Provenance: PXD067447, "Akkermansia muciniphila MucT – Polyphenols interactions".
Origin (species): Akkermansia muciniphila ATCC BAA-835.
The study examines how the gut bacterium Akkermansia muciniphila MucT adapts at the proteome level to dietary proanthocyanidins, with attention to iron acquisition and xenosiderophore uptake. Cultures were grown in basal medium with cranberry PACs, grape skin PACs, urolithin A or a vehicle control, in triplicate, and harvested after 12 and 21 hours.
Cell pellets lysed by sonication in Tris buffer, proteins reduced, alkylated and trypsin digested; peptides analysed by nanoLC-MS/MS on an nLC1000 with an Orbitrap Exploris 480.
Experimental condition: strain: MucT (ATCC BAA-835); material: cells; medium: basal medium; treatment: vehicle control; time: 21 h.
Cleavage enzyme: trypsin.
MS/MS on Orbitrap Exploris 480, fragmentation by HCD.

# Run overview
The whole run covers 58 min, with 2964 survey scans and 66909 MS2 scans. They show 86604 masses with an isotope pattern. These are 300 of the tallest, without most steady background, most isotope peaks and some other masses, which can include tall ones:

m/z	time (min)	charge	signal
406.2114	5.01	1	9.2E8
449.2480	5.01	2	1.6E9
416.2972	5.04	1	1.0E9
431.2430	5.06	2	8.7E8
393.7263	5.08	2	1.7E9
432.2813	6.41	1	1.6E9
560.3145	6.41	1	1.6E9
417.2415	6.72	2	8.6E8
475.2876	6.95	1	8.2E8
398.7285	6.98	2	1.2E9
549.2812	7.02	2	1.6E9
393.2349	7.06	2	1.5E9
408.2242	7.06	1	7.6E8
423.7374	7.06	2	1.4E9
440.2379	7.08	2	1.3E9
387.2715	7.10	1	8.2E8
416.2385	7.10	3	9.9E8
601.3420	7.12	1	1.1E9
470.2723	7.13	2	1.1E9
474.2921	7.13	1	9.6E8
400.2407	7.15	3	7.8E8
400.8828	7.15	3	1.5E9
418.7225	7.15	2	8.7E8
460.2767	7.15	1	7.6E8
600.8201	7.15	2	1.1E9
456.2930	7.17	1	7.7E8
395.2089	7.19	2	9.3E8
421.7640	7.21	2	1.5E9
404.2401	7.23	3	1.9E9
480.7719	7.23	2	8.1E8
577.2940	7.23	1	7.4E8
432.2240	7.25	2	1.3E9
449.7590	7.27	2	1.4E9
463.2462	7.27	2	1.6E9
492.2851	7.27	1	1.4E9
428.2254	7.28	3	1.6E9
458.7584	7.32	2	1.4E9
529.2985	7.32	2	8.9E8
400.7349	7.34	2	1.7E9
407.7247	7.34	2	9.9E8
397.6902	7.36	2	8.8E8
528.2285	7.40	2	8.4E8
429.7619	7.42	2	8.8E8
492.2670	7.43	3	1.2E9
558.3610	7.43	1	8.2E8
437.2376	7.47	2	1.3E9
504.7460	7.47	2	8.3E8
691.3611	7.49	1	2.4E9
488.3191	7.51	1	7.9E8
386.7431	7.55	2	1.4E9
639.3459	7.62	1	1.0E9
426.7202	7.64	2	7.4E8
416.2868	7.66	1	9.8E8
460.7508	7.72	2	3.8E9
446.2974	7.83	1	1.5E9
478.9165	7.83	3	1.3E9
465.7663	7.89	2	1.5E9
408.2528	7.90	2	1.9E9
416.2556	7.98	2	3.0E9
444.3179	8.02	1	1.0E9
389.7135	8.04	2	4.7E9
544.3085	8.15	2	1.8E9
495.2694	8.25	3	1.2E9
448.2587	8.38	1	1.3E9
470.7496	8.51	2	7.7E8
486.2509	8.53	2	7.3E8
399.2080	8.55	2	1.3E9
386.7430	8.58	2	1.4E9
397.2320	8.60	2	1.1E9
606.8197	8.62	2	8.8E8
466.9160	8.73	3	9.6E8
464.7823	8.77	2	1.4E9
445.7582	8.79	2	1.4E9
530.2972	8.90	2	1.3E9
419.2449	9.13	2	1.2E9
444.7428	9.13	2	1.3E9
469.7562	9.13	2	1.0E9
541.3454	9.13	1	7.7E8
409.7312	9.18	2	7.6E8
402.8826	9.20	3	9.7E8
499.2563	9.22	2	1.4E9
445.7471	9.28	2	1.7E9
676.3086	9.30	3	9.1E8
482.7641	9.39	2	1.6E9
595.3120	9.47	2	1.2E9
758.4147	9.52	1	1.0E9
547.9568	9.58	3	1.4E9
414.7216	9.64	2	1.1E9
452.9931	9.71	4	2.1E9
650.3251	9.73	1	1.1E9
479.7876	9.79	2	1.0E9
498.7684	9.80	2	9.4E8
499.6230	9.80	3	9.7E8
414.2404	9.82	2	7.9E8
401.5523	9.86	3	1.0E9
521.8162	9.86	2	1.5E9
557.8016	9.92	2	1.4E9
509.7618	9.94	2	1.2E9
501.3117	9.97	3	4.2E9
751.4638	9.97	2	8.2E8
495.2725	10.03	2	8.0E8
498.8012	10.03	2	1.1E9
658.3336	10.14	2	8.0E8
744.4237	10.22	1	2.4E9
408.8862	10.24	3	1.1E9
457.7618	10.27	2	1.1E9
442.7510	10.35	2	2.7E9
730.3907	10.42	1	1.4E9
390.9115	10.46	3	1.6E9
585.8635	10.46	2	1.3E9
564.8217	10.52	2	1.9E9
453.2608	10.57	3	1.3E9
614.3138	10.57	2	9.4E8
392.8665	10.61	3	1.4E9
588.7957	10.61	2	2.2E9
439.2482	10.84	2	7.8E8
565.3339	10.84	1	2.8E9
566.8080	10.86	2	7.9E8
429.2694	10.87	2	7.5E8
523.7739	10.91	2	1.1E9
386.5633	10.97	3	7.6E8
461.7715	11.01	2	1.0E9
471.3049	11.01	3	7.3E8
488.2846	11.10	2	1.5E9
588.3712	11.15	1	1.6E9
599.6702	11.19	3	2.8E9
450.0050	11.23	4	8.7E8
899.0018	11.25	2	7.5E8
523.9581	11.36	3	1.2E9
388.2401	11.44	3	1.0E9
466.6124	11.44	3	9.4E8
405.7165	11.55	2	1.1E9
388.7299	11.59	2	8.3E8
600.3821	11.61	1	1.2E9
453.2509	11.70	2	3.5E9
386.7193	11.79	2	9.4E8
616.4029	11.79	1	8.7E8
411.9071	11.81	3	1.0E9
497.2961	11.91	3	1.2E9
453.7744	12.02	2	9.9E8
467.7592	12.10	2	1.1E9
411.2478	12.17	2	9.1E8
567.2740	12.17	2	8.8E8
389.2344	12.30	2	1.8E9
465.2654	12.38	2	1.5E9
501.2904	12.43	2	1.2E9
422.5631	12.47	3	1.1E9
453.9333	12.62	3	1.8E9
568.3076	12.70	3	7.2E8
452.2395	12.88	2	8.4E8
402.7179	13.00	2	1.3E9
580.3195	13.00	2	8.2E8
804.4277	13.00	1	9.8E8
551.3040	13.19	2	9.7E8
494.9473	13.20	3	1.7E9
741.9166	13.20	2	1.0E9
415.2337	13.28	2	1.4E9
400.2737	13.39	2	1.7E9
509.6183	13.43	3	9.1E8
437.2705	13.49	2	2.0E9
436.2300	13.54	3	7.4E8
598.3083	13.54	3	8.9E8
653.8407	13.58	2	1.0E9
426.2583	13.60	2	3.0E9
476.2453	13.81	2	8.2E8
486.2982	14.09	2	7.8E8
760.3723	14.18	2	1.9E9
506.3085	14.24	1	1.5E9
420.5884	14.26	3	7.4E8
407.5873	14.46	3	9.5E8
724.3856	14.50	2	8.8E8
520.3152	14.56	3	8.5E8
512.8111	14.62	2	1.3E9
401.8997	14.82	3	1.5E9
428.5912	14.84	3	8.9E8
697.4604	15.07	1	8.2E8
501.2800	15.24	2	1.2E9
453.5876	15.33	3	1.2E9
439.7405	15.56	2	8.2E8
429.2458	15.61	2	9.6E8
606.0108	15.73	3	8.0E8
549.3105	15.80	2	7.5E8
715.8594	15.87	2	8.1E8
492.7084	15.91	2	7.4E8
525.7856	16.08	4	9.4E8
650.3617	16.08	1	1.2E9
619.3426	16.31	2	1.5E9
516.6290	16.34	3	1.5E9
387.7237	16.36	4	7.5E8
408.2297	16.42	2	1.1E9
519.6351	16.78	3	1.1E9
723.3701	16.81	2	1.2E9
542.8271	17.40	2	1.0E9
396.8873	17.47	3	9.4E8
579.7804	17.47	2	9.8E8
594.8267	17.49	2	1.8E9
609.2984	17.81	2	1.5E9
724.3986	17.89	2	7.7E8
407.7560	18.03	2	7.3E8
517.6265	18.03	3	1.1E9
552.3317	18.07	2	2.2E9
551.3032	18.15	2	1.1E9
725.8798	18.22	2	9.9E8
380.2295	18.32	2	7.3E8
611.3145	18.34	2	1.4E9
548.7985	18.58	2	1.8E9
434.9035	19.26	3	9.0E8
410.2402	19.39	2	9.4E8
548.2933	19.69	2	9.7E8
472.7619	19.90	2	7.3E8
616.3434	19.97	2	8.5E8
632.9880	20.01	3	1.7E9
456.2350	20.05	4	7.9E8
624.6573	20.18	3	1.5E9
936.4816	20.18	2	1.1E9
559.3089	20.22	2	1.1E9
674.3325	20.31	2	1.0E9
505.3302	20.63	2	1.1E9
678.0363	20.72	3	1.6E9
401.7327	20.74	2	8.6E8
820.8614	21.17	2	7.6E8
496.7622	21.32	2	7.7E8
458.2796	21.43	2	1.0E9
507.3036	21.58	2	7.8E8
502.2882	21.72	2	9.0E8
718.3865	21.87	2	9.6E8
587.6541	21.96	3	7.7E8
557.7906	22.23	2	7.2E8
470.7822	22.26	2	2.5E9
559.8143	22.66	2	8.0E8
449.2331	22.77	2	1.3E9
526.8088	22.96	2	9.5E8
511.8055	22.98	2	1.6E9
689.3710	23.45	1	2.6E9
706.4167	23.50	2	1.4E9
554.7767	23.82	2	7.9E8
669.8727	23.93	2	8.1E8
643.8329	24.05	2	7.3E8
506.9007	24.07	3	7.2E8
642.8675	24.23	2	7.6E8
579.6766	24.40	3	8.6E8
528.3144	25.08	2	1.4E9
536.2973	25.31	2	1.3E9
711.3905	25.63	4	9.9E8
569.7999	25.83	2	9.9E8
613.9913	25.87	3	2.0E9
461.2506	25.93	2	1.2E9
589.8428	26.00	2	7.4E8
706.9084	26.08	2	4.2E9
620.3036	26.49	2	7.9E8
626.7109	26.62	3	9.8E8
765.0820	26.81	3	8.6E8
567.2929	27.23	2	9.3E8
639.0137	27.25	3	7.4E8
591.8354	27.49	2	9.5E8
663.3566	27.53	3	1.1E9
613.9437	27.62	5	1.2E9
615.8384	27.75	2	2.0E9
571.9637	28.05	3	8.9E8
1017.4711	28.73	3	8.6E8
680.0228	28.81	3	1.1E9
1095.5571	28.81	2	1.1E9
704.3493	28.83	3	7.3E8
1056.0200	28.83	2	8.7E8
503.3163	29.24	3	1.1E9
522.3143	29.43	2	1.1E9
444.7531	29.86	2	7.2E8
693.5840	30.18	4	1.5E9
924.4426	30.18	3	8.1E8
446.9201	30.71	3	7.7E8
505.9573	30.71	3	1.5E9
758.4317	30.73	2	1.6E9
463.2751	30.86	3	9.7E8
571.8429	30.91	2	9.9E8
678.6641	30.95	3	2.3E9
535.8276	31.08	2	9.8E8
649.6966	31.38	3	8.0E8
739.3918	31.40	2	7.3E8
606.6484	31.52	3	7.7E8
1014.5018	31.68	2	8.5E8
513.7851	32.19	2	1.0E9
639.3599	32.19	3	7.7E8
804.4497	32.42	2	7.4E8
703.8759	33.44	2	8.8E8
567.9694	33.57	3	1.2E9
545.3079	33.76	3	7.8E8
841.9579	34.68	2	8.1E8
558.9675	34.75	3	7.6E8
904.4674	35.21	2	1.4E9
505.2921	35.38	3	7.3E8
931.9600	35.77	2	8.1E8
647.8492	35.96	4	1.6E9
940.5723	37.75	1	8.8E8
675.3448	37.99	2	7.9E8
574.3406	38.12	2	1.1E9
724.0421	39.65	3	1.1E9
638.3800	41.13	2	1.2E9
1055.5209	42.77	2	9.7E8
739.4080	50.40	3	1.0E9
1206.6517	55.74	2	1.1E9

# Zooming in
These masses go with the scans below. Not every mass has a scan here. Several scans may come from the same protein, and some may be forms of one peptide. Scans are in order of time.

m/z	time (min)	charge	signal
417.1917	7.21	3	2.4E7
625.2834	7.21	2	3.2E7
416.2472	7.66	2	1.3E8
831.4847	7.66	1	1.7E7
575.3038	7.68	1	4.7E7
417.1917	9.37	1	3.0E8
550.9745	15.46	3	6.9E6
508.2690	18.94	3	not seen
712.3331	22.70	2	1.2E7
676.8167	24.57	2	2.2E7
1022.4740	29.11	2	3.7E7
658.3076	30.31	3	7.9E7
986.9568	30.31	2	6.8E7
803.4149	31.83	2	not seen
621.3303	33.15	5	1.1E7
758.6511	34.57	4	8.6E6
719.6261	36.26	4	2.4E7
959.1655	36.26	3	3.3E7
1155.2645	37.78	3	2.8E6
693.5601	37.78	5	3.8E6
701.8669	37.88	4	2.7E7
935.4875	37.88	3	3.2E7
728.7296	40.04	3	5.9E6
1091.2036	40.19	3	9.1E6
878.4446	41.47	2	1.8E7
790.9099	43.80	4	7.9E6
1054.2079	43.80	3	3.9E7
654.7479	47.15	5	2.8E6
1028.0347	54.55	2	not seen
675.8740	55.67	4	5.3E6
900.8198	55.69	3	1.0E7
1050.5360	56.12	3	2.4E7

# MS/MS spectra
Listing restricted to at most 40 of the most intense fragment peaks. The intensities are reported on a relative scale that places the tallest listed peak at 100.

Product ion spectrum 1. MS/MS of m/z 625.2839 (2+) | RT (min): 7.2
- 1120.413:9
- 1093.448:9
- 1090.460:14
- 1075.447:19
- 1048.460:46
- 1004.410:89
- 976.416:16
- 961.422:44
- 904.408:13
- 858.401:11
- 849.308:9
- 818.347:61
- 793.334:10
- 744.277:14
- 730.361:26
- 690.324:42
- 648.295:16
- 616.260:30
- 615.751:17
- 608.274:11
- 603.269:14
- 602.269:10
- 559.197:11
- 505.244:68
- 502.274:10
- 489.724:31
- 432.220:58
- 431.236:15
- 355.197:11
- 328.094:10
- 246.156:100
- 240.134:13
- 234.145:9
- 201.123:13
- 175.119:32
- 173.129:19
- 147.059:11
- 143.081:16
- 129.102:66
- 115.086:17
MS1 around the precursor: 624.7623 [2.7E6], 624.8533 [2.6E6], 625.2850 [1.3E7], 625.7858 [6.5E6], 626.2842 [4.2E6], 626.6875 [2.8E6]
Proposed peptides:
1. AAECARTDGEAR, probability 99%
Source protein: Enolase C-terminal domain-containing protein (Amuc_1816, B2UN23)
Labelled peaks:
175.119  y1
246.156  y2
432.220  y4
648.295  y6
489.724  y9++
143.081  b2
602.269  b6
818.347  b8
1004.410  b10
1075.447  b11
858.401  y8-NH3
961.422  y9-NH3
1090.460  y10-NH3
115.086  a2
976.416  a10

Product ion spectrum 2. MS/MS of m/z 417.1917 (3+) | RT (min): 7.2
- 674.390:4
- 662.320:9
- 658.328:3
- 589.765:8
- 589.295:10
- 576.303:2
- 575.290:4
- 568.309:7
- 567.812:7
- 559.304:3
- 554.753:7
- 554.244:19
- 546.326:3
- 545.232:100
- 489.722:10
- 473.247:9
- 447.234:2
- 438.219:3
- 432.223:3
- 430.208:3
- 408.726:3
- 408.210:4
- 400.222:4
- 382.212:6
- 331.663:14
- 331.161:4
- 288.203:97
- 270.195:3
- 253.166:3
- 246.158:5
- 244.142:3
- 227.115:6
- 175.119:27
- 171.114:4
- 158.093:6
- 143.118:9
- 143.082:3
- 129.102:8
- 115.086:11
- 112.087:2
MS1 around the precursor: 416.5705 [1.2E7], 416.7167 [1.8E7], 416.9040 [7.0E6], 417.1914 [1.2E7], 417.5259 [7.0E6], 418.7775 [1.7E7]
The same neutral mass as scan 1, in a different charge state and at about the same time. Recurring here: that scan's b2, y1, y2, y4 and y9++.
Proposed peptides:
1. AAECARTDGEAR, probability 99%
Source protein: Enolase C-terminal domain-containing protein (Amuc_1816, B2UN23)
Labelled peaks:
175.119  y1
246.158  y2
432.223  y4
438.219  y8++
489.722  y9++
554.244  y10++
589.765  y11++
143.082  b2
158.093  y1-NH3
545.232  y10-H2O++
115.086  a2
430.208  int. RTDG
112.087  imm(R-NH3)

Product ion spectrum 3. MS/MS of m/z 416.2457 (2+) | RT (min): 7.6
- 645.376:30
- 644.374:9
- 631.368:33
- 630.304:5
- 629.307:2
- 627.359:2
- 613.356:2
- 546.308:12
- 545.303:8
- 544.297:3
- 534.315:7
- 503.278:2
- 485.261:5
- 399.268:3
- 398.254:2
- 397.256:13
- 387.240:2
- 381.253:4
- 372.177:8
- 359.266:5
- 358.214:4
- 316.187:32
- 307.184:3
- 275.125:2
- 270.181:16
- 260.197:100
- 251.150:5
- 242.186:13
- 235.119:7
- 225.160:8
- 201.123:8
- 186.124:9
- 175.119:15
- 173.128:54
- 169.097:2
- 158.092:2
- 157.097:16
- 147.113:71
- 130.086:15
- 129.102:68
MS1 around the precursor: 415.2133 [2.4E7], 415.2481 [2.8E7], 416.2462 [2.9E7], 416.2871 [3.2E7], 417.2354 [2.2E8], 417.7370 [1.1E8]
Proposed peptides:
1. SLPHHLK, probability 95%
Source protein: Enolase C-terminal domain-containing protein (Amuc_1816, B2UN23)
Labelled peaks:
147.113  y1
260.197  y2
397.256  y3
534.315  y4
631.368  y5
316.187  y5++
201.123  b2
129.102  y1-H2O
130.086  y1-NH3
242.186  y2-H2O
173.128  a2
270.181  a3
235.119  int. PH
251.150  int. HL
275.125  int. HH
372.177  int. PHH
485.261  int. LPHH

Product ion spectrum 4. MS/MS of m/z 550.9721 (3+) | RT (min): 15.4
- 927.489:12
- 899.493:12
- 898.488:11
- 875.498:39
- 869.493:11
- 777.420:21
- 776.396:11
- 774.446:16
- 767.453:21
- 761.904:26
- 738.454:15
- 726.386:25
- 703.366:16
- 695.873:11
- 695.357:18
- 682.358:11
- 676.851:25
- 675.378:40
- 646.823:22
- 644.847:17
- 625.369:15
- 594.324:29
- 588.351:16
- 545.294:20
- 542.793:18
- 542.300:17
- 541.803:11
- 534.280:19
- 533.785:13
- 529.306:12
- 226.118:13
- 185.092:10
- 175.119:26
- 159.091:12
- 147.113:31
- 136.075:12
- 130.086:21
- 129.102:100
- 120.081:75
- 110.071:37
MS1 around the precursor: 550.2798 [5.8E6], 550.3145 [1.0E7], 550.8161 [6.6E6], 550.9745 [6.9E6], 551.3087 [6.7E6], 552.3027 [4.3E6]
Proposed peptides:
1. KAVGEGAYHLHELVK, probability 99%
Source protein: FAD linked oxidase domain protein (Amuc_1466, B2UL15)
Labelled peaks:
147.113  y1
625.369  y5
738.454  y6
676.851  y12++
726.386  y13++
761.904  y14++
542.300  b6
776.396  b8
646.823  b12++
703.366  b13++
129.102  y1-H2O
130.086  y1-NH3
545.294  parent-NH3+++
110.071  imm(H)
136.075  imm(Y)
Looks chimeric with: GGFTTSPQTVSGVKER, 3+, precursor 550.95. Ions: y1 175.119, y5 588.351, y6 675.378, y7 774.446, y8 875.498

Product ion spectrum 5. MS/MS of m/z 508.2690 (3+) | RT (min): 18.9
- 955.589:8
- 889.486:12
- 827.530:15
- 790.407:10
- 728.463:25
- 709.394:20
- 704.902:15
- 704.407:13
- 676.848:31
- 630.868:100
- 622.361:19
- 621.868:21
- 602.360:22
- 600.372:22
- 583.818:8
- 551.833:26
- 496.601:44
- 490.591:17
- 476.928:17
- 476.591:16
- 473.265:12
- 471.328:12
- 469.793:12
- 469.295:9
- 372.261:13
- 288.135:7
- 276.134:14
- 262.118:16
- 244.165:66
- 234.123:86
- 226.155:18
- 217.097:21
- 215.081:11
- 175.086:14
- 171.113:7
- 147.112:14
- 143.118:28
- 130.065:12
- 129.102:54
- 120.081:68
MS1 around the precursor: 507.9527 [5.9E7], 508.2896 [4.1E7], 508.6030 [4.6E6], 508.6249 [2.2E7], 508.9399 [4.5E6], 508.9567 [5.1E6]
Proposed peptides:
1. AVGEGAYHLHELVK, probability 60%
Source protein: FAD linked oxidase domain protein (Amuc_1466, B2UL15), if the peptide is right
Labelled peaks:
147.112  y1
583.818  y10++
676.848  y12++
171.113  b2
129.102  y1-H2O
143.118  a2
Looks chimeric with: NFGTFQVKEVKPK, 3+, precursor 507.95. Ions: y2 244.165, b2 262.118, y3 372.261, y4 471.328, y5 600.372, y6 728.463, y7 827.530, y8 955.589

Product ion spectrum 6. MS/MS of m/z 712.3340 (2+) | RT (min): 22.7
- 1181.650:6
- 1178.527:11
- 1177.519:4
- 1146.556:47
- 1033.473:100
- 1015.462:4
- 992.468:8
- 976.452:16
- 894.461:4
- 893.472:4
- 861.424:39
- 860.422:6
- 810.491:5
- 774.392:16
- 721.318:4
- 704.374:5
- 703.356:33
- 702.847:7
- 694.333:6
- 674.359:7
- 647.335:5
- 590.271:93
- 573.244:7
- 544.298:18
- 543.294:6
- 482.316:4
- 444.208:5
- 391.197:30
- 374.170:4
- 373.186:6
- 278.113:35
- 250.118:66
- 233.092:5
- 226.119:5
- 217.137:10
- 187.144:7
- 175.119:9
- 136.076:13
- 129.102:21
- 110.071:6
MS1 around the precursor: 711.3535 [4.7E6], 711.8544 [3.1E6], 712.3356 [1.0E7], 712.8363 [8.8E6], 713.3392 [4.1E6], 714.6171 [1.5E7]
Proposed peptides:
1. NYLGDSALPSGC[+71.0371]R, probability 70%
Source protein: FAD linked oxidase domain protein (Amuc_1466, B2UL15), if the peptide is right
Labelled peaks:
175.119  y1
590.271  y5
703.356  y6
774.392  y7
861.424  y8
976.452  y9
1033.473  y10
1146.556  y11
278.113  b2
391.197  b3
721.318  b7
573.244  y5-NH3
1015.462  y10-H2O
373.186  b3-H2O
374.170  b3-NH3
250.118  a2
136.076  imm(Y)

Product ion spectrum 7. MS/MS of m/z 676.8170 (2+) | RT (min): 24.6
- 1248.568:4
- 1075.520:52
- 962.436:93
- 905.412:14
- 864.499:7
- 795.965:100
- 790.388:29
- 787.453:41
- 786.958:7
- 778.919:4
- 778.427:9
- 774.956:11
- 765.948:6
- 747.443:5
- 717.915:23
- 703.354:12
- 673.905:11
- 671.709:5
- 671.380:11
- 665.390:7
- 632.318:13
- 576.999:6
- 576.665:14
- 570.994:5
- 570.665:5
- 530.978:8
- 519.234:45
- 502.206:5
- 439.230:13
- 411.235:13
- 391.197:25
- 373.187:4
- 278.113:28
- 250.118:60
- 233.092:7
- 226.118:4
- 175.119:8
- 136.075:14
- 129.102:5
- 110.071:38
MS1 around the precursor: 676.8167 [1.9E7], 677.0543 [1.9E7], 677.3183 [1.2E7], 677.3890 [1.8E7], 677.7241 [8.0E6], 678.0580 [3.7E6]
Proposed peptides:
1. NYLGDSALPSGCR, probability 99%
Source protein: FAD linked oxidase domain protein (Amuc_1466, B2UL15)
Labelled peaks:
175.119  y1
519.234  y5
632.318  y6
703.354  y7
790.388  y8
905.412  y9
962.436  y10
278.113  b2
391.197  b3
502.206  y5-NH3
373.187  b3-H2O
250.118  a2
136.075  imm(Y)

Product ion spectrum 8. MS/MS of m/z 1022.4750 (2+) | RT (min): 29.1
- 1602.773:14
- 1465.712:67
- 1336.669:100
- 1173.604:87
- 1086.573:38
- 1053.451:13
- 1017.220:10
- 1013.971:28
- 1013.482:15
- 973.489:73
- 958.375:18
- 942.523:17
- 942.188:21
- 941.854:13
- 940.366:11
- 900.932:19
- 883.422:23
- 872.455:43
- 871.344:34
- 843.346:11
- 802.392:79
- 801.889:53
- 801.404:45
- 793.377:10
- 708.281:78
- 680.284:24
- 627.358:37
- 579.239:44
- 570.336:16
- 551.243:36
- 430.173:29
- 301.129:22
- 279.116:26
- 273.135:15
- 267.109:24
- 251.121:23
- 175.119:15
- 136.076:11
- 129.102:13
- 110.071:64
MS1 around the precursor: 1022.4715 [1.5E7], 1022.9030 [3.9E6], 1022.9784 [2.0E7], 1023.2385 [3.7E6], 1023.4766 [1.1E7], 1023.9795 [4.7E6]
Proposed peptides:
1. MFYHEYSLTAC[+71.0371]GPLNAR, probability 75%
Source protein: Enolase C-terminal domain-containing protein (Amuc_1816, B2UN23), if the peptide is right
Labelled peaks:
175.119  y1
570.336  y5
627.358  y6
801.404  y7
973.489  y9
1086.573  y10
1173.604  y11
1336.669  y12
1465.712  y13
1602.773  y14
801.889  y14++
883.422  y15++
279.116  b2
579.239  b4
708.281  b5
871.344  b6
958.375  b7
793.377  y14-NH3++
940.366  b7-H2O
1053.451  b8-H2O
251.121  a2
551.243  a4
680.284  a5
843.346  a6
1013.971  parent-NH3++
267.109  int. HE
273.135  int. YH-CO
301.129  int. YH
430.173  int. YHE
110.071  imm(H)
136.076  imm(Y)
802.392  y14++ isotope

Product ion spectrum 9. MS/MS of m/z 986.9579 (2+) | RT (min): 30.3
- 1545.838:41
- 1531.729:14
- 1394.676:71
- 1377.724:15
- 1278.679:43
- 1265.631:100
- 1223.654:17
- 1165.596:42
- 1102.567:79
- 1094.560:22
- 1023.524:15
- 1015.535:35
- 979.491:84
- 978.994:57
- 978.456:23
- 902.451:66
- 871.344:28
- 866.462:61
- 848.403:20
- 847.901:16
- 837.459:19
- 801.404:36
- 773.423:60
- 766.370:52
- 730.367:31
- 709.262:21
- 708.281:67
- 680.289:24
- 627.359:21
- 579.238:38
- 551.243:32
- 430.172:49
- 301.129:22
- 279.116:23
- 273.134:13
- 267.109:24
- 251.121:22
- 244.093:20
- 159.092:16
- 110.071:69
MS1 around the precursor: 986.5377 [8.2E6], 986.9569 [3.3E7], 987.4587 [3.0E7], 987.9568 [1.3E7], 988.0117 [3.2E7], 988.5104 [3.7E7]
Proposed peptides:
1. MFYHEYSLTACGPLNAR, probability 99%
Source protein: Enolase C-terminal domain-containing protein (Amuc_1816, B2UN23)
Labelled peaks:
627.359  y6
730.367  y7
801.404  y8
902.451  y9
1015.535  y10
1102.567  y11
1265.631  y12
1394.676  y13
1531.729  y14
766.370  y14++
847.901  y15++
279.116  b2
579.238  b4
708.281  b5
871.344  b6
251.121  a2
551.243  a4
680.289  a5
267.109  int. HE
273.134  int. YH-CO
301.129  int. YH
430.172  int. YHE
110.071  imm(H)
848.403  y15++ isotope

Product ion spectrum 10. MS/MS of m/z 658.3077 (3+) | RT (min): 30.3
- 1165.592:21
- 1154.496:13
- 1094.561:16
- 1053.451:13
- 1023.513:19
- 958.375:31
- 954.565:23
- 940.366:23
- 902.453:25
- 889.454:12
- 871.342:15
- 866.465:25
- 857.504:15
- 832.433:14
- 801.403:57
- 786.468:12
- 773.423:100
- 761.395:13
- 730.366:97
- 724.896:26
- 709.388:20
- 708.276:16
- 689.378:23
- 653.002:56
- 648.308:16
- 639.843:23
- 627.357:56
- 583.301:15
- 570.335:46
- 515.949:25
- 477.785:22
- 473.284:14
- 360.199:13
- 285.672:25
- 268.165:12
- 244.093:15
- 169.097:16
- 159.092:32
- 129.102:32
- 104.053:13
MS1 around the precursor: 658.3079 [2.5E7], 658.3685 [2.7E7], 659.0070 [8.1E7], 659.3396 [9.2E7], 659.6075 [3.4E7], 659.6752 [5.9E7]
Same neutral mass as scan 9, in a different charge state and at about the same time. The peaks in common include scan 9's b5, b6, y6, y7, y8 and y9.
Proposed peptides:
1. MFYHEYSLTACGPLNAR, probability 99%
Source protein: Enolase C-terminal domain-containing protein (Amuc_1816, B2UN23)
Labelled peaks:
360.199  y3
473.284  y4
570.335  y5
285.672  y5++
627.357  y6
730.366  y7
801.403  y8
902.453  y9
708.276  b5
871.342  b6
958.375  b7
940.366  b7-H2O
1053.451  b8-H2O
1154.496  b9-H2O
268.165  int. GPL
104.053  imm(M)
Looks chimeric with: DVRNYLAGKLTDKTTPAEALQVVK, 4+, precursor 658.37. Ions: b5 648.308, b6 761.395, y7 786.468, b7 832.433, y8 857.504, b8 889.454, y9 954.565

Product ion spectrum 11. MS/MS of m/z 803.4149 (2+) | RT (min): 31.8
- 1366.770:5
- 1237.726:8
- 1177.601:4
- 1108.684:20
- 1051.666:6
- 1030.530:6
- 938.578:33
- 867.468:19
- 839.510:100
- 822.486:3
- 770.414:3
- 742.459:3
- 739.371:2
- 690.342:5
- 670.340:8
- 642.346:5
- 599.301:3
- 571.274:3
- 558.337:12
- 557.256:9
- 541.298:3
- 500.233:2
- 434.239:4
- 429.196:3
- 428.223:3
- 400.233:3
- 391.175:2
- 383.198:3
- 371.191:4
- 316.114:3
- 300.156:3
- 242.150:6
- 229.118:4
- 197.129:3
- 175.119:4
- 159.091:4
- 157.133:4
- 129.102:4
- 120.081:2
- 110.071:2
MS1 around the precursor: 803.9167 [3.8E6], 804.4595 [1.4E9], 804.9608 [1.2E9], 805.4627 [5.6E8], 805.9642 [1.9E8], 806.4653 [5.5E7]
Proposed peptides:
1. ALGWFYPPDPASRK as its M+1 isotope, probability 90%
Source protein: FAD linked oxidase domain protein (Amuc_1466, B2UL15)
Labelled peaks:
558.337  y5
770.414  y7
867.468  y8
434.239  y8++
1030.530  y9
1177.601  y10
242.150  b3
129.102  y1-H2O
157.133  a2
391.175  int. GWF
120.081  imm(F)
159.091  imm(W)

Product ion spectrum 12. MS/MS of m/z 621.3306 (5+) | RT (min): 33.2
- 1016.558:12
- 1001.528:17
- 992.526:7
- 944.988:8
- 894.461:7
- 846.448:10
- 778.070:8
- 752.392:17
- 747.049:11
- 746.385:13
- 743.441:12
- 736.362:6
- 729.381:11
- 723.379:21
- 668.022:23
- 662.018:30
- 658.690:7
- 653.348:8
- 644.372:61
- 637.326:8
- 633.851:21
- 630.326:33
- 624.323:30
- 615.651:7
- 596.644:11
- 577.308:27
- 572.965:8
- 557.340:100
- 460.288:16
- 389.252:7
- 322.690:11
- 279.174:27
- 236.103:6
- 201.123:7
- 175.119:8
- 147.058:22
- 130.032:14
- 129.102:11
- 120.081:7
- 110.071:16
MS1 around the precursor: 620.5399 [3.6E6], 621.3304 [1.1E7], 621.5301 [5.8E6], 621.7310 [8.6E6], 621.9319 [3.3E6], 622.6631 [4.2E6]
Proposed peptides:
1. ARGVSLFDGLHIPESHATLPSC[+71.0371]VSPATIR, probability 85%
Source protein: Enolase C-terminal domain-containing protein (Amuc_1816, B2UN23)
Labelled peaks:
175.119  y1
389.252  y3
460.288  y4
557.340  y5
279.174  y5++
644.372  y6
322.690  y6++
743.441  y7
846.448  b8
1016.558  b10
577.308  b11++
633.851  b12++
572.965  b16+++
894.461  b17++
596.644  b17+++
944.988  b18++
630.326  b18+++
1001.528  b19++
668.022  b19+++
729.381  b21+++
992.526  b19-H2O++
201.123  int. SL
110.071  imm(H)
120.081  imm(F)

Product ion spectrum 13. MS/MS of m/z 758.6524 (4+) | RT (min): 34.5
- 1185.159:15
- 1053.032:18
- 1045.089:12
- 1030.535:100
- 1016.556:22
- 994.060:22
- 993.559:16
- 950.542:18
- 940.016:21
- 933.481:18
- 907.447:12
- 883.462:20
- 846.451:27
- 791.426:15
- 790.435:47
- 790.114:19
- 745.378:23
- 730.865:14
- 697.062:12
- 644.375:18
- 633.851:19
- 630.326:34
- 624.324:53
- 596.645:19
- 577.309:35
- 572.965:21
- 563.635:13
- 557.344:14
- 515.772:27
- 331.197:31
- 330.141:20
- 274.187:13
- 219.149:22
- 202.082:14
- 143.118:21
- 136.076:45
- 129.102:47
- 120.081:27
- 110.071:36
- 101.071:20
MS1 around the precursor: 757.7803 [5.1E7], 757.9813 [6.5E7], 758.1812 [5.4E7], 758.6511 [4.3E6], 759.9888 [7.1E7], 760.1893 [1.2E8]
Compared with scan 12, this peptide measures about 71.04 Da lighter. The peaks in common include scan 12's b10, b11++, b12++, b16+++, b17+++, b18+++, y5 and y6.
Proposed peptides:
1. ARGVSLFDGLHIPESHATLPSCVSPATIR, probability 90%
Source protein: Enolase C-terminal domain-containing protein (Amuc_1816, B2UN23)
Labelled peaks:
557.344  y5
644.375  y6
933.481  y9
1030.535  y10
515.772  y10++
883.462  y17++
846.451  b8
1016.556  b10
577.309  b11++
633.851  b12++
572.965  b16+++
596.645  b17+++
630.326  b18+++
110.071  imm(H)
120.081  imm(F)

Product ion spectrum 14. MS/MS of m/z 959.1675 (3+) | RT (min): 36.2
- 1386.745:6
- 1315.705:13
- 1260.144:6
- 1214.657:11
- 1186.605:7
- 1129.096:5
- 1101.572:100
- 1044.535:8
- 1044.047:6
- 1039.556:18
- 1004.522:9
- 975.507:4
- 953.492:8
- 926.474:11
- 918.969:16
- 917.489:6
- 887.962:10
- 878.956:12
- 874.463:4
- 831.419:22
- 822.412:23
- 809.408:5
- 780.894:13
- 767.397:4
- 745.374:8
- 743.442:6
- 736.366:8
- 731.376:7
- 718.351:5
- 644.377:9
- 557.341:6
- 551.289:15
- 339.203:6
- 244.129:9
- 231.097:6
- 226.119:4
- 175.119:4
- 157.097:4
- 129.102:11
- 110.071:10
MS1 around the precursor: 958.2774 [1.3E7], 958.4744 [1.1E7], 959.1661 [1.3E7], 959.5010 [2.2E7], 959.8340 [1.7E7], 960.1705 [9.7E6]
Against scan 12, this peptide measures about 227.14 Da lighter. Shared peaks include that scan's y1, y5, y6 and y7. Moved by the same mass, divided by the ion's charge: that scan's b17++ to 780.894 (b15++ here), b18++ to 831.419 (b16++ here), b19++ to 887.962 (b17++ here).
Proposed peptides:
1. GVSLFDGLHIPESHATLPSC[+71.0371]VSPATIR, probability 90%
Source protein: Enolase C-terminal domain-containing protein (Amuc_1816, B2UN23)
Labelled peaks:
175.119  y1
557.341  y5
644.377  y6
743.442  y7
917.489  y8
1004.522  y9
1101.572  y10
551.289  y10++
1214.657  y11
1315.705  y12
1386.745  y13
918.969  y17++
975.507  y18++
1044.047  y19++
1129.096  y21++
1186.605  y22++
1260.144  y23++
157.097  b2
244.129  b3
926.474  b9
1039.556  b10
745.374  b14++
780.894  b15++
831.419  b16++
887.962  b17++
226.119  b3-H2O
339.203  b4-H2O
736.366  b14-H2O++
822.412  b16-H2O++
878.956  b17-H2O++
129.102  a2
953.492  parent-NH3+++
110.071  imm(H)

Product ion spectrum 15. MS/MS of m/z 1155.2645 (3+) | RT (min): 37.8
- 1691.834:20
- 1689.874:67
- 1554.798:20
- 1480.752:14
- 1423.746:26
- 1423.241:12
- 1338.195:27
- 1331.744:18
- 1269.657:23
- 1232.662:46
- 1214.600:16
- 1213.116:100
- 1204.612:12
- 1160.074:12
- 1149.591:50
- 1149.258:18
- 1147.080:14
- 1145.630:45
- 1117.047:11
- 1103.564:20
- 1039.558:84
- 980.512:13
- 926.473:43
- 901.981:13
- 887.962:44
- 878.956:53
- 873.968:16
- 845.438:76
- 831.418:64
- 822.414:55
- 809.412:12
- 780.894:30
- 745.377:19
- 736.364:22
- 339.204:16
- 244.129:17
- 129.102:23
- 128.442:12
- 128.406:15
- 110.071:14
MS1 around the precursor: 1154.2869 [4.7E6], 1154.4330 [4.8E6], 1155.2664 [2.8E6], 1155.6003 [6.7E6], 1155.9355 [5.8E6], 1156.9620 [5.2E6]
Proposed peptides:
1. GVSLFDGLHIPESHATLPSC[+71.0371]VSPATIRIMESK, probability 40%
Source protein: Enolase C-terminal domain-containing protein (Amuc_1816, B2UN23), if the peptide is right
Labelled peaks:
1145.630  y10
1232.662  y11
1331.744  y12
1689.874  y15
845.438  y15++
901.981  y16++
1213.116  y22++
1269.657  y23++
1338.195  y24++
1423.241  y26++
1480.752  y27++
244.129  b3
926.473  b9
1039.558  b10
745.377  b14++
780.894  b15++
831.418  b16++
887.962  b17++
1160.074  b22++
1204.612  y22-NH3++
339.204  b4-H2O
736.364  b14-H2O++
822.414  b16-H2O++
878.956  b17-H2O++
129.102  a2
1149.258  parent-H2O+++
1149.591  parent-NH3+++
110.071  imm(H)
1423.746  y26++ isotope

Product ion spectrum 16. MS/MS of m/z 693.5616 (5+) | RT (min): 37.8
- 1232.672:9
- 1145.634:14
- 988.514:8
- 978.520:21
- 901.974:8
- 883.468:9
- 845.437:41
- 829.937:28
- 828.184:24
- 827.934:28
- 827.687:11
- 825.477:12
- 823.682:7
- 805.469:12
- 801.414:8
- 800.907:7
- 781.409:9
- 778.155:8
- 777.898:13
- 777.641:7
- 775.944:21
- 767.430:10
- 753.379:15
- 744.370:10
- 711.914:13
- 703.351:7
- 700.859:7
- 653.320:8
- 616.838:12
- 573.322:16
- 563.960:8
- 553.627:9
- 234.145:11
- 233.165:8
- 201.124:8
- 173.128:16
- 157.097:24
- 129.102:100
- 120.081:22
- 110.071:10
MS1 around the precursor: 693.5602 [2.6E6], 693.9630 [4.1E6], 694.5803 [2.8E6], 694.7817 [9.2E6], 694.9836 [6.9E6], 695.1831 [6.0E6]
Proposed peptides:
1. GVSLFDGLHIPESHATLPSC[+71.0371]VSPATIRIMESK, probability 35%
Source protein: Enolase C-terminal domain-containing protein (Amuc_1816, B2UN23), if the peptide is right
Labelled peaks:
234.145  y2
1145.634  y10
573.322  y10++
1232.672  y11
616.838  y11++
845.437  y15++
563.960  y15+++
901.974  y16++
157.097  b2
129.102  a2
173.128  int. SL-CO
201.124  int. SL
110.071  imm(H)
120.081  imm(F)

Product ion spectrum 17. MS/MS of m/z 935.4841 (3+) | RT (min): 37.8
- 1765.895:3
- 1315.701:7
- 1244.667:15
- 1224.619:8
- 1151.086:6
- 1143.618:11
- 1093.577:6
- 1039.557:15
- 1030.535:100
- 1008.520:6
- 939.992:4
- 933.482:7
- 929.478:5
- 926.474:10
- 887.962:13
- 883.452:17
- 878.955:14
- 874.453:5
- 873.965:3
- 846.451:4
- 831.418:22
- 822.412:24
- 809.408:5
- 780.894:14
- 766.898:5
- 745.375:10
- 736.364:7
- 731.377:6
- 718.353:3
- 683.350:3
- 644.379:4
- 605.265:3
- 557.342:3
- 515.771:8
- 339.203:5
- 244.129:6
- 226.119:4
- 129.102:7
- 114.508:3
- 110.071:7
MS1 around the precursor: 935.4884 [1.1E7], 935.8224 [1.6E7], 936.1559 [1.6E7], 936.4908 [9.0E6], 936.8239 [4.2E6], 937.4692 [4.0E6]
Against scan 14, the neutral mass is about 71.05 Da lighter. The peaks in common include that scan's b9, b10, b14++, b15++, b16++, b17++, y5 and y6. Shifted by that mass, divided by the ion's charge: that scan's y8 to 846.451, y9 to 933.482, y10 to 1030.535, y10++ to 515.771, y11 to 1143.618.
Proposed peptides:
1. GVSLFDGLHIPESHATLPSCVSPATIR, probability 99%
Source protein: Enolase C-terminal domain-containing protein (Amuc_1816, B2UN23)
Labelled peaks:
557.342  y5
644.379  y6
846.451  y8
933.482  y9
1030.535  y10
515.771  y10++
1143.618  y11
1244.667  y12
1315.701  y13
1765.895  y17
883.452  y17++
939.992  y18++
1008.520  y19++
1093.577  y21++
1151.086  y22++
1224.619  y23++
244.129  b3
926.474  b9
1039.557  b10
745.375  b14++
780.894  b15++
831.418  b16++
887.962  b17++
226.119  b3-H2O
339.203  b4-H2O
736.364  b14-H2O++
822.412  b16-H2O++
878.955  b17-H2O++
129.102  a2
929.478  parent-H2O+++
110.071  imm(H)

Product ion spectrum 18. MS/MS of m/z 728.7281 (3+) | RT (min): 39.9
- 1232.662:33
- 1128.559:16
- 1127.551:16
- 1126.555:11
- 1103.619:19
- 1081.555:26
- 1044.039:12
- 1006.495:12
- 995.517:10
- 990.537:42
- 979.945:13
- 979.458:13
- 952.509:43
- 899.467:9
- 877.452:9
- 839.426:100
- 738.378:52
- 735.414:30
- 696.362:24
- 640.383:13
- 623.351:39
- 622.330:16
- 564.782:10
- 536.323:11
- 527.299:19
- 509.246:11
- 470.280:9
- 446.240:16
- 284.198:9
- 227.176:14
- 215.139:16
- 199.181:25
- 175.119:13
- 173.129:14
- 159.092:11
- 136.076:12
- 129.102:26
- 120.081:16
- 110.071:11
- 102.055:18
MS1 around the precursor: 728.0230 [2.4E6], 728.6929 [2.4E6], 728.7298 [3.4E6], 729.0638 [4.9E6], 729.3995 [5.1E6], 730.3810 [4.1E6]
Proposed peptides:
1. ILNSGHLPSALEITDSFTLR, probability 99%
Source protein: FAD linked oxidase domain protein (Amuc_1466, B2UL15)
Labelled peaks:
175.119  y1
536.323  y4
623.351  y5
738.378  y6
839.426  y7
952.509  y8
1081.555  y9
227.176  b2
622.330  b6
735.414  b7
990.537  b10
1103.619  b11
1232.662  b12
199.181  a2
215.139  int. IT
102.055  imm(E)
110.071  imm(H)
120.081  imm(F)

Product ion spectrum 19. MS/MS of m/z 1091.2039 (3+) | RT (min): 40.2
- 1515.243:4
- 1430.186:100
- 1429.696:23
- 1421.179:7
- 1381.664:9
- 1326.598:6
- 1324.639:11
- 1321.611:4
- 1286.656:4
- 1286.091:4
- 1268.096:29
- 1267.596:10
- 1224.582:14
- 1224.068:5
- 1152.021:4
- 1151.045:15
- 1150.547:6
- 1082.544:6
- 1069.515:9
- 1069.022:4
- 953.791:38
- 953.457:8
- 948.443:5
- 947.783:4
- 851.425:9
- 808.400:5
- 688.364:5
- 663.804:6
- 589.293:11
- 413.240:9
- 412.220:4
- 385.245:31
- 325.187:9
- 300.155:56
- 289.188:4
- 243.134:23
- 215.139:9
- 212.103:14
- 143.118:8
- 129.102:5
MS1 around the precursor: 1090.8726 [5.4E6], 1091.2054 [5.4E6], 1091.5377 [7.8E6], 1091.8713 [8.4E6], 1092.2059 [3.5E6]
Proposed peptides: not identified

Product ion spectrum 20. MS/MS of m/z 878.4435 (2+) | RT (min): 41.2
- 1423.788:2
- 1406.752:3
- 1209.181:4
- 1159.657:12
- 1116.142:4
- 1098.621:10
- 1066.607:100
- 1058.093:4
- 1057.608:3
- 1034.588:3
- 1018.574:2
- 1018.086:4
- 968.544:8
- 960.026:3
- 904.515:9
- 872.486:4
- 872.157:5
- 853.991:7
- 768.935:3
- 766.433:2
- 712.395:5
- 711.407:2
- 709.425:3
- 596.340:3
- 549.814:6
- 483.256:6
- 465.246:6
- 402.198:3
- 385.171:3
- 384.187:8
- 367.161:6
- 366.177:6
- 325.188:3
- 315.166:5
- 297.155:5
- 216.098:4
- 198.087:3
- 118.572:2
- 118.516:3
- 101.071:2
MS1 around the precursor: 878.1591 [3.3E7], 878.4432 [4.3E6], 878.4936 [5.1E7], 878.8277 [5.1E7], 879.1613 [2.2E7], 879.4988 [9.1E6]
Proposed peptides:
1. QTPGVNLEANMQAVQR, probability 45%
Source protein: Uncharacterized protein (CXU22_03405, A0A2N8HF47), if the peptide is right
Labelled peaks:
384.187  b4
483.256  b5
366.177  b4-H2O
367.161  b4-NH3
465.246  b5-H2O
101.071  a1
Looks chimeric with: QSVSVPVQTGILPIDAMIPIGRGQR, 3+, precursor 878.16. Ions: b2 216.098, b3 315.166, b4 402.198, y10 1098.621, y13 1423.788

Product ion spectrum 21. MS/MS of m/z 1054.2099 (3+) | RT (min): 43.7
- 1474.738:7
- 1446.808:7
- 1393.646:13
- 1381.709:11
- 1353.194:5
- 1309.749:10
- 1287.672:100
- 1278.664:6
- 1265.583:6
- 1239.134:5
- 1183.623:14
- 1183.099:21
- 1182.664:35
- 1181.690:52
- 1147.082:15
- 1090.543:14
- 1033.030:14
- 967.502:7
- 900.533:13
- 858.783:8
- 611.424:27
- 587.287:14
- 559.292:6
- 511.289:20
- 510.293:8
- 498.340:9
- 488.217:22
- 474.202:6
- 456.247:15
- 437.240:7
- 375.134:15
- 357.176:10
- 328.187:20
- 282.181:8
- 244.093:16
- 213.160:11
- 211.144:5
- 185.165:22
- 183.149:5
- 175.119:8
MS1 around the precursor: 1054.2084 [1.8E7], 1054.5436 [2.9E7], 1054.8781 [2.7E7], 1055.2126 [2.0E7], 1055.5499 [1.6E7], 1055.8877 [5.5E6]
Proposed peptides:
1. LVDAGMPLALDMGSDVEHQPAISSDLPIIR, probability 99%
Source protein: Enolase C-terminal domain-containing protein (Amuc_1816, B2UN23)
Labelled peaks:
175.119  y1
498.340  y4
611.424  y5
1181.690  y11
1309.749  y12
1446.808  y13
967.502  y18++
1033.030  y19++
1090.543  y20++
1147.082  y21++
1239.134  y23++
1287.672  y24++
1353.194  y25++
1381.709  y26++
1474.738  y28++
213.160  b2
328.187  b3
456.247  b5
587.287  b6
1278.664  y24-H2O++
185.165  a2
559.292  a6
183.149  int. PL-CO
211.144  int. PL
244.093  int. DAG
282.181  int. PLA
375.134  int. DAGM
510.293  int. PLALD

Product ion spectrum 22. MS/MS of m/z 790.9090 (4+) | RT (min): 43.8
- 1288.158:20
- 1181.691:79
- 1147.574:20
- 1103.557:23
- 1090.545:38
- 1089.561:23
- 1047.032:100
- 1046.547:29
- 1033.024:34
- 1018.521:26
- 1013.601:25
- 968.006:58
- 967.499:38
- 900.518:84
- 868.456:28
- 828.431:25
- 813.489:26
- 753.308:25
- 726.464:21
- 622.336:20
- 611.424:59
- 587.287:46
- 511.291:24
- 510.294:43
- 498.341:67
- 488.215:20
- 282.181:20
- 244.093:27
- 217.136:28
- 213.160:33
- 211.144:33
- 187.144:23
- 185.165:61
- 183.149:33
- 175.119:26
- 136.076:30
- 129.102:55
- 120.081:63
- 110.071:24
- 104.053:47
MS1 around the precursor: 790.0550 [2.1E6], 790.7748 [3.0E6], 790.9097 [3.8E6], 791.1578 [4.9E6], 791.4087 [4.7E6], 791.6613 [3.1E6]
Same neutral mass as scan 21, at another charge and at about the same time. The peaks in common include that scan's b6, y1, y4, y5, y11, y18++, y19++ and y20++.
Proposed peptides:
1. LVDAGMPLALDMGSDVEHQPAISSDLPIIR, probability 90%
Source protein: Enolase C-terminal domain-containing protein (Amuc_1816, B2UN23)
Labelled peaks:
175.119  y1
498.341  y4
611.424  y5
813.489  y7
900.518  y8
1013.601  y9
1181.691  y11
967.499  y18++
1033.024  y19++
1090.545  y20++
213.160  b2
587.287  b6
868.456  b9
185.165  a2
183.149  int. PL-CO
211.144  int. PL
244.093  int. DAG
282.181  int. PLA
510.294  int. PLALD
104.053  imm(M)
110.071  imm(H)
968.006  y18++ isotope

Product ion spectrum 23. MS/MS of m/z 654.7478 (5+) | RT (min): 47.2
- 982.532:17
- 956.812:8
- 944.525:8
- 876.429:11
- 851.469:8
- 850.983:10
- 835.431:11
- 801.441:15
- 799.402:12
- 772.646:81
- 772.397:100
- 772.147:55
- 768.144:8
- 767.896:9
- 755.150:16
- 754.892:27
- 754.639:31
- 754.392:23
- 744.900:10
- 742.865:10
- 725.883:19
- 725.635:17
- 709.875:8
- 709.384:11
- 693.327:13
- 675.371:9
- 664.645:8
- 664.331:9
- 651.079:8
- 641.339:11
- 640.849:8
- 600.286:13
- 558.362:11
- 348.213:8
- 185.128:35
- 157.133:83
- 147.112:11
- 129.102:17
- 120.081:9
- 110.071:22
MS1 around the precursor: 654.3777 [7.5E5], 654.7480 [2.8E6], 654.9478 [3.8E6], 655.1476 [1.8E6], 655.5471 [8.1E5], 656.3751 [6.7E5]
Proposed peptides:
1. ALADAC[+71.0371]VDRLFHWVLAHGGAITGEHGIGLAK, probability 30%
Source protein: FAD linked oxidase domain protein (Amuc_1466, B2UL15), if the peptide is right
Labelled peaks:
147.112  y1
558.362  y6
348.213  y7++
982.532  y10
640.849  y14++
709.384  y15++
744.900  y16++
801.441  y17++
850.983  y18++
675.371  y20+++
185.128  b2
129.102  y1-H2O
157.133  a2
110.071  imm(H)
120.081  imm(F)

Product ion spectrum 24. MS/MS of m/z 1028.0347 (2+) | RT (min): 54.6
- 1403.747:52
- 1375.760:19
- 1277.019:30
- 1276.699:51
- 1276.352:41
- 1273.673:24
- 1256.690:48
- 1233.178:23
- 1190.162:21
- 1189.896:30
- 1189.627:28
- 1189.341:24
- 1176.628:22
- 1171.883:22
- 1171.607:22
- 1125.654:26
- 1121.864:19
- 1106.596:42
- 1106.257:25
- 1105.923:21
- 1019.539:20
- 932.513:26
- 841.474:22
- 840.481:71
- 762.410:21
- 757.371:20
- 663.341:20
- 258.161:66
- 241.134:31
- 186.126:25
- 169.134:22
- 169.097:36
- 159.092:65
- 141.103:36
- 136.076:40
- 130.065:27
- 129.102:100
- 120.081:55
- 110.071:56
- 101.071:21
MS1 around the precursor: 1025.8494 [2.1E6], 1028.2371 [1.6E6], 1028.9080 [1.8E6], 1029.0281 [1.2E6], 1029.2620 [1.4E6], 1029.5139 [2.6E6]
Proposed peptides: unassigned

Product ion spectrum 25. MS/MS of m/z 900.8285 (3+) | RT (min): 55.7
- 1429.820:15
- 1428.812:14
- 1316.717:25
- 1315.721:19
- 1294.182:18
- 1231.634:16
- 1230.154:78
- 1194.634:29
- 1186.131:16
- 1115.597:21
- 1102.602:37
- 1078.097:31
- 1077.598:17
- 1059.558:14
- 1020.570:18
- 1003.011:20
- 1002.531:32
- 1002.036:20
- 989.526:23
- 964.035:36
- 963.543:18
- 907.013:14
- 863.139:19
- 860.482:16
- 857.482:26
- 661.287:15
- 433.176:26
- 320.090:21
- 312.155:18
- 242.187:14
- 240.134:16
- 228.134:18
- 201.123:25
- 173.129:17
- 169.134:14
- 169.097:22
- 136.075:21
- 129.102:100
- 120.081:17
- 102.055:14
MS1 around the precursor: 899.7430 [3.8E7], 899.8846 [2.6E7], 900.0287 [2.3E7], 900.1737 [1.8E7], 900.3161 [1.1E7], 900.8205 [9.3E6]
Proposed peptides:
1. IKASANLAAALERLTMLASMVPSWR, probability 90%
Source protein: Enolase C-terminal domain-containing protein (Amuc_1816, B2UN23)
Labelled peaks:
1002.036  y18++
1115.597  y20++
1194.634  y22++
1230.154  y23++
863.139  y24+++
242.187  b2
963.543  b19++
102.055  imm(E)
1002.531  y18++ isotope

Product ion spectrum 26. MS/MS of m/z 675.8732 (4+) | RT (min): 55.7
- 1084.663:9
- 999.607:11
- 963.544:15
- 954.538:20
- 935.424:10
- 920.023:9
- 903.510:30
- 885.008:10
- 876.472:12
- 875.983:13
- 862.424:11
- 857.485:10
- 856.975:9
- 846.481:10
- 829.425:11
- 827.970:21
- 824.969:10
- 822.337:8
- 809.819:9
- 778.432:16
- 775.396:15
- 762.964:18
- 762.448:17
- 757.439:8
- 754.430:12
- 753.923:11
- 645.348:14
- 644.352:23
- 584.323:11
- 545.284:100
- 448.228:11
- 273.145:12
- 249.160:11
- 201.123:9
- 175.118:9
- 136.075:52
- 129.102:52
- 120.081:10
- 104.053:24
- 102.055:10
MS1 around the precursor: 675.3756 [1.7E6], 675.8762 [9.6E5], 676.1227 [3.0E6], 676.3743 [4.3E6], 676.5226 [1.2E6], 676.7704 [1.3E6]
Proposed peptides:
1. IKASANLAAALERLTMLASMVPSWR, probability 90%
Source protein: Enolase C-terminal domain-containing protein (Amuc_1816, B2UN23)
Labelled peaks:
175.118  y1
448.228  y3
545.284  y4
273.145  y4++
644.352  y5
775.396  y6
862.424  y7
762.448  b15++
827.970  b16++
920.023  b18++
963.544  b19++
954.538  b19-H2O++
102.055  imm(E)
104.053  imm(M)

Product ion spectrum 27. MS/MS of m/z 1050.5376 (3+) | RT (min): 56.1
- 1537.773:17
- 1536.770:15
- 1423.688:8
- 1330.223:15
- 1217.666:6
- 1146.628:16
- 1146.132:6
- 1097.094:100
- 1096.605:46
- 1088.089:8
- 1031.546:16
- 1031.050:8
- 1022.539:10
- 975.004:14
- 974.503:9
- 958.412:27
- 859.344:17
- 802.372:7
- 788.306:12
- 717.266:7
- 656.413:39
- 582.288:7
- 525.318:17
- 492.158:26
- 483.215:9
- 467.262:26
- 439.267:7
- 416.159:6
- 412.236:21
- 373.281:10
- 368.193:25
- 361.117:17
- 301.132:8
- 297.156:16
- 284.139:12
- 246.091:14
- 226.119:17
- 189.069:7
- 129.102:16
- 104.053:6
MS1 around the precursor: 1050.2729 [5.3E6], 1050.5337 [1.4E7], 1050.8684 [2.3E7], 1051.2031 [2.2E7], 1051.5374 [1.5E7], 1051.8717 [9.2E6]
Proposed peptides:
1. MGGMDPQAAVPGGTGLGFDELLEHIPWKIL, probability 90%
Source protein: Enolase C-terminal domain-containing protein (Amuc_1816, B2UN23)
Labelled peaks:
373.281  y3
656.413  y5
1146.132  y21++
189.069  b2
246.091  b3
492.158  b5
717.266  b7
788.306  b8
859.344  b9
958.412  b10
297.156  int. PQA
361.117  int. GGMD
368.193  int. PQAA
412.236  int. PWK
467.262  int. PQAAV
525.318  int. IPWK
104.053  imm(M)
1146.628  y21++ isotope

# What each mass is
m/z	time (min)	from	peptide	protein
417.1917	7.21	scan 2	AAECARTDGEAR	Enolase C-terminal domain-containing protein (B2UN23)
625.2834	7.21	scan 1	AAECARTDGEAR	Enolase C-terminal domain-containing protein (B2UN23)
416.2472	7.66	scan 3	SLPHHLK	Enolase C-terminal domain-containing protein (B2UN23)
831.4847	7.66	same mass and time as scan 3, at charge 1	SLPHHLK	Enolase C-terminal domain-containing protein (B2UN23)
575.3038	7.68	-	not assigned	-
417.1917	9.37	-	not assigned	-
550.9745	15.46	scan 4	KAVGEGAYHLHELVK	FAD linked oxidase domain protein (B2UL15)
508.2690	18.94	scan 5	AVGEGAYHLHELVK (uncertain)	FAD linked oxidase domain protein (B2UL15), if the peptide is right
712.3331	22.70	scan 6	NYLGDSALPSGC[+71.0371]R (uncertain)	FAD linked oxidase domain protein (B2UL15), if the peptide is right
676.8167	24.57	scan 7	NYLGDSALPSGCR	FAD linked oxidase domain protein (B2UL15)
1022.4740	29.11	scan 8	MFYHEYSLTAC[+71.0371]GPLNAR (uncertain)	Enolase C-terminal domain-containing protein (B2UN23), if the peptide is right
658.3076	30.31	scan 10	MFYHEYSLTACGPLNAR	Enolase C-terminal domain-containing protein (B2UN23)
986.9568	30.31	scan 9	MFYHEYSLTACGPLNAR	Enolase C-terminal domain-containing protein (B2UN23)
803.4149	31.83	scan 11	ALGWFYPPDPASRK as its M+1 isotope	FAD linked oxidase domain protein (B2UL15)
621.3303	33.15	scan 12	ARGVSLFDGLHIPESHATLPSC[+71.0371]VSPATIR	Enolase C-terminal domain-containing protein (B2UN23)
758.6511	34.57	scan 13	ARGVSLFDGLHIPESHATLPSCVSPATIR	Enolase C-terminal domain-containing protein (B2UN23)
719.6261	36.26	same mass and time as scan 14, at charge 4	GVSLFDGLHIPESHATLPSC[+71.0371]VSPATIR	Enolase C-terminal domain-containing protein (B2UN23)
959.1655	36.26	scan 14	GVSLFDGLHIPESHATLPSC[+71.0371]VSPATIR	Enolase C-terminal domain-containing protein (B2UN23)
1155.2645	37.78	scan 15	GVSLFDGLHIPESHATLPSC[+71.0371]VSPATIRIMESK (only a guess)	Enolase C-terminal domain-containing protein (B2UN23), if the peptide is right
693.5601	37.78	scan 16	GVSLFDGLHIPESHATLPSC[+71.0371]VSPATIRIMESK (only a guess)	Enolase C-terminal domain-containing protein (B2UN23), if the peptide is right
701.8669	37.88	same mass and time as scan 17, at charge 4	GVSLFDGLHIPESHATLPSCVSPATIR	Enolase C-terminal domain-containing protein (B2UN23)
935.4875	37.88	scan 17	GVSLFDGLHIPESHATLPSCVSPATIR	Enolase C-terminal domain-containing protein (B2UN23)
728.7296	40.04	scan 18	ILNSGHLPSALEITDSFTLR	FAD linked oxidase domain protein (B2UL15)
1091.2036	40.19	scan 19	not assigned	-
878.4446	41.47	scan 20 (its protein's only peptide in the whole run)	QTPGVNLEANMQAVQR (only a guess)	Uncharacterized protein (A0A2N8HF47), if the peptide is right (rests on one peptide)
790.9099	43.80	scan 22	LVDAGMPLALDMGSDVEHQPAISSDLPIIR	Enolase C-terminal domain-containing protein (B2UN23)
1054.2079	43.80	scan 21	LVDAGMPLALDMGSDVEHQPAISSDLPIIR	Enolase C-terminal domain-containing protein (B2UN23)
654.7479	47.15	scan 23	ALADAC[+71.0371]VDRLFHWVLAHGGAITGEHGIGLAK (only a guess)	FAD linked oxidase domain protein (B2UL15), if the peptide is right
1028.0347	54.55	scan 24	not assigned	-
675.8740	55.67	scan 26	IKASANLAAALERLTMLASMVPSWR	Enolase C-terminal domain-containing protein (B2UN23)
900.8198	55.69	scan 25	IKASANLAAALERLTMLASMVPSWR	Enolase C-terminal domain-containing protein (B2UN23)
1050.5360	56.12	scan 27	MGGMDPQAAVPGGTGLGFDELLEHIPWKIL	Enolase C-terminal domain-containing protein (B2UN23)

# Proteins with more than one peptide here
- Scans 1, 2, 3, 9, 10, 12, 13, 14, 17, 21, 22, 25, 26 and 27: 8 peptides of Enolase C-terminal domain-containing protein (Amuc_1816, B2UN23). These scans cover residues 1-17, 68-108, 120-144, 164-170, 190-219 and 287-316 of its 316 residues. Scans 8, 15 and 16 may belong here too.
- Scans 4, 7, 11 and 18: 4 peptides of FAD linked oxidase domain protein (Amuc_1466, B2UL15). These scans cover residues 120-133, 236-255, 259-271 and 427-441 of its 458 residues. Scans 5, 6 and 23 may belong here too.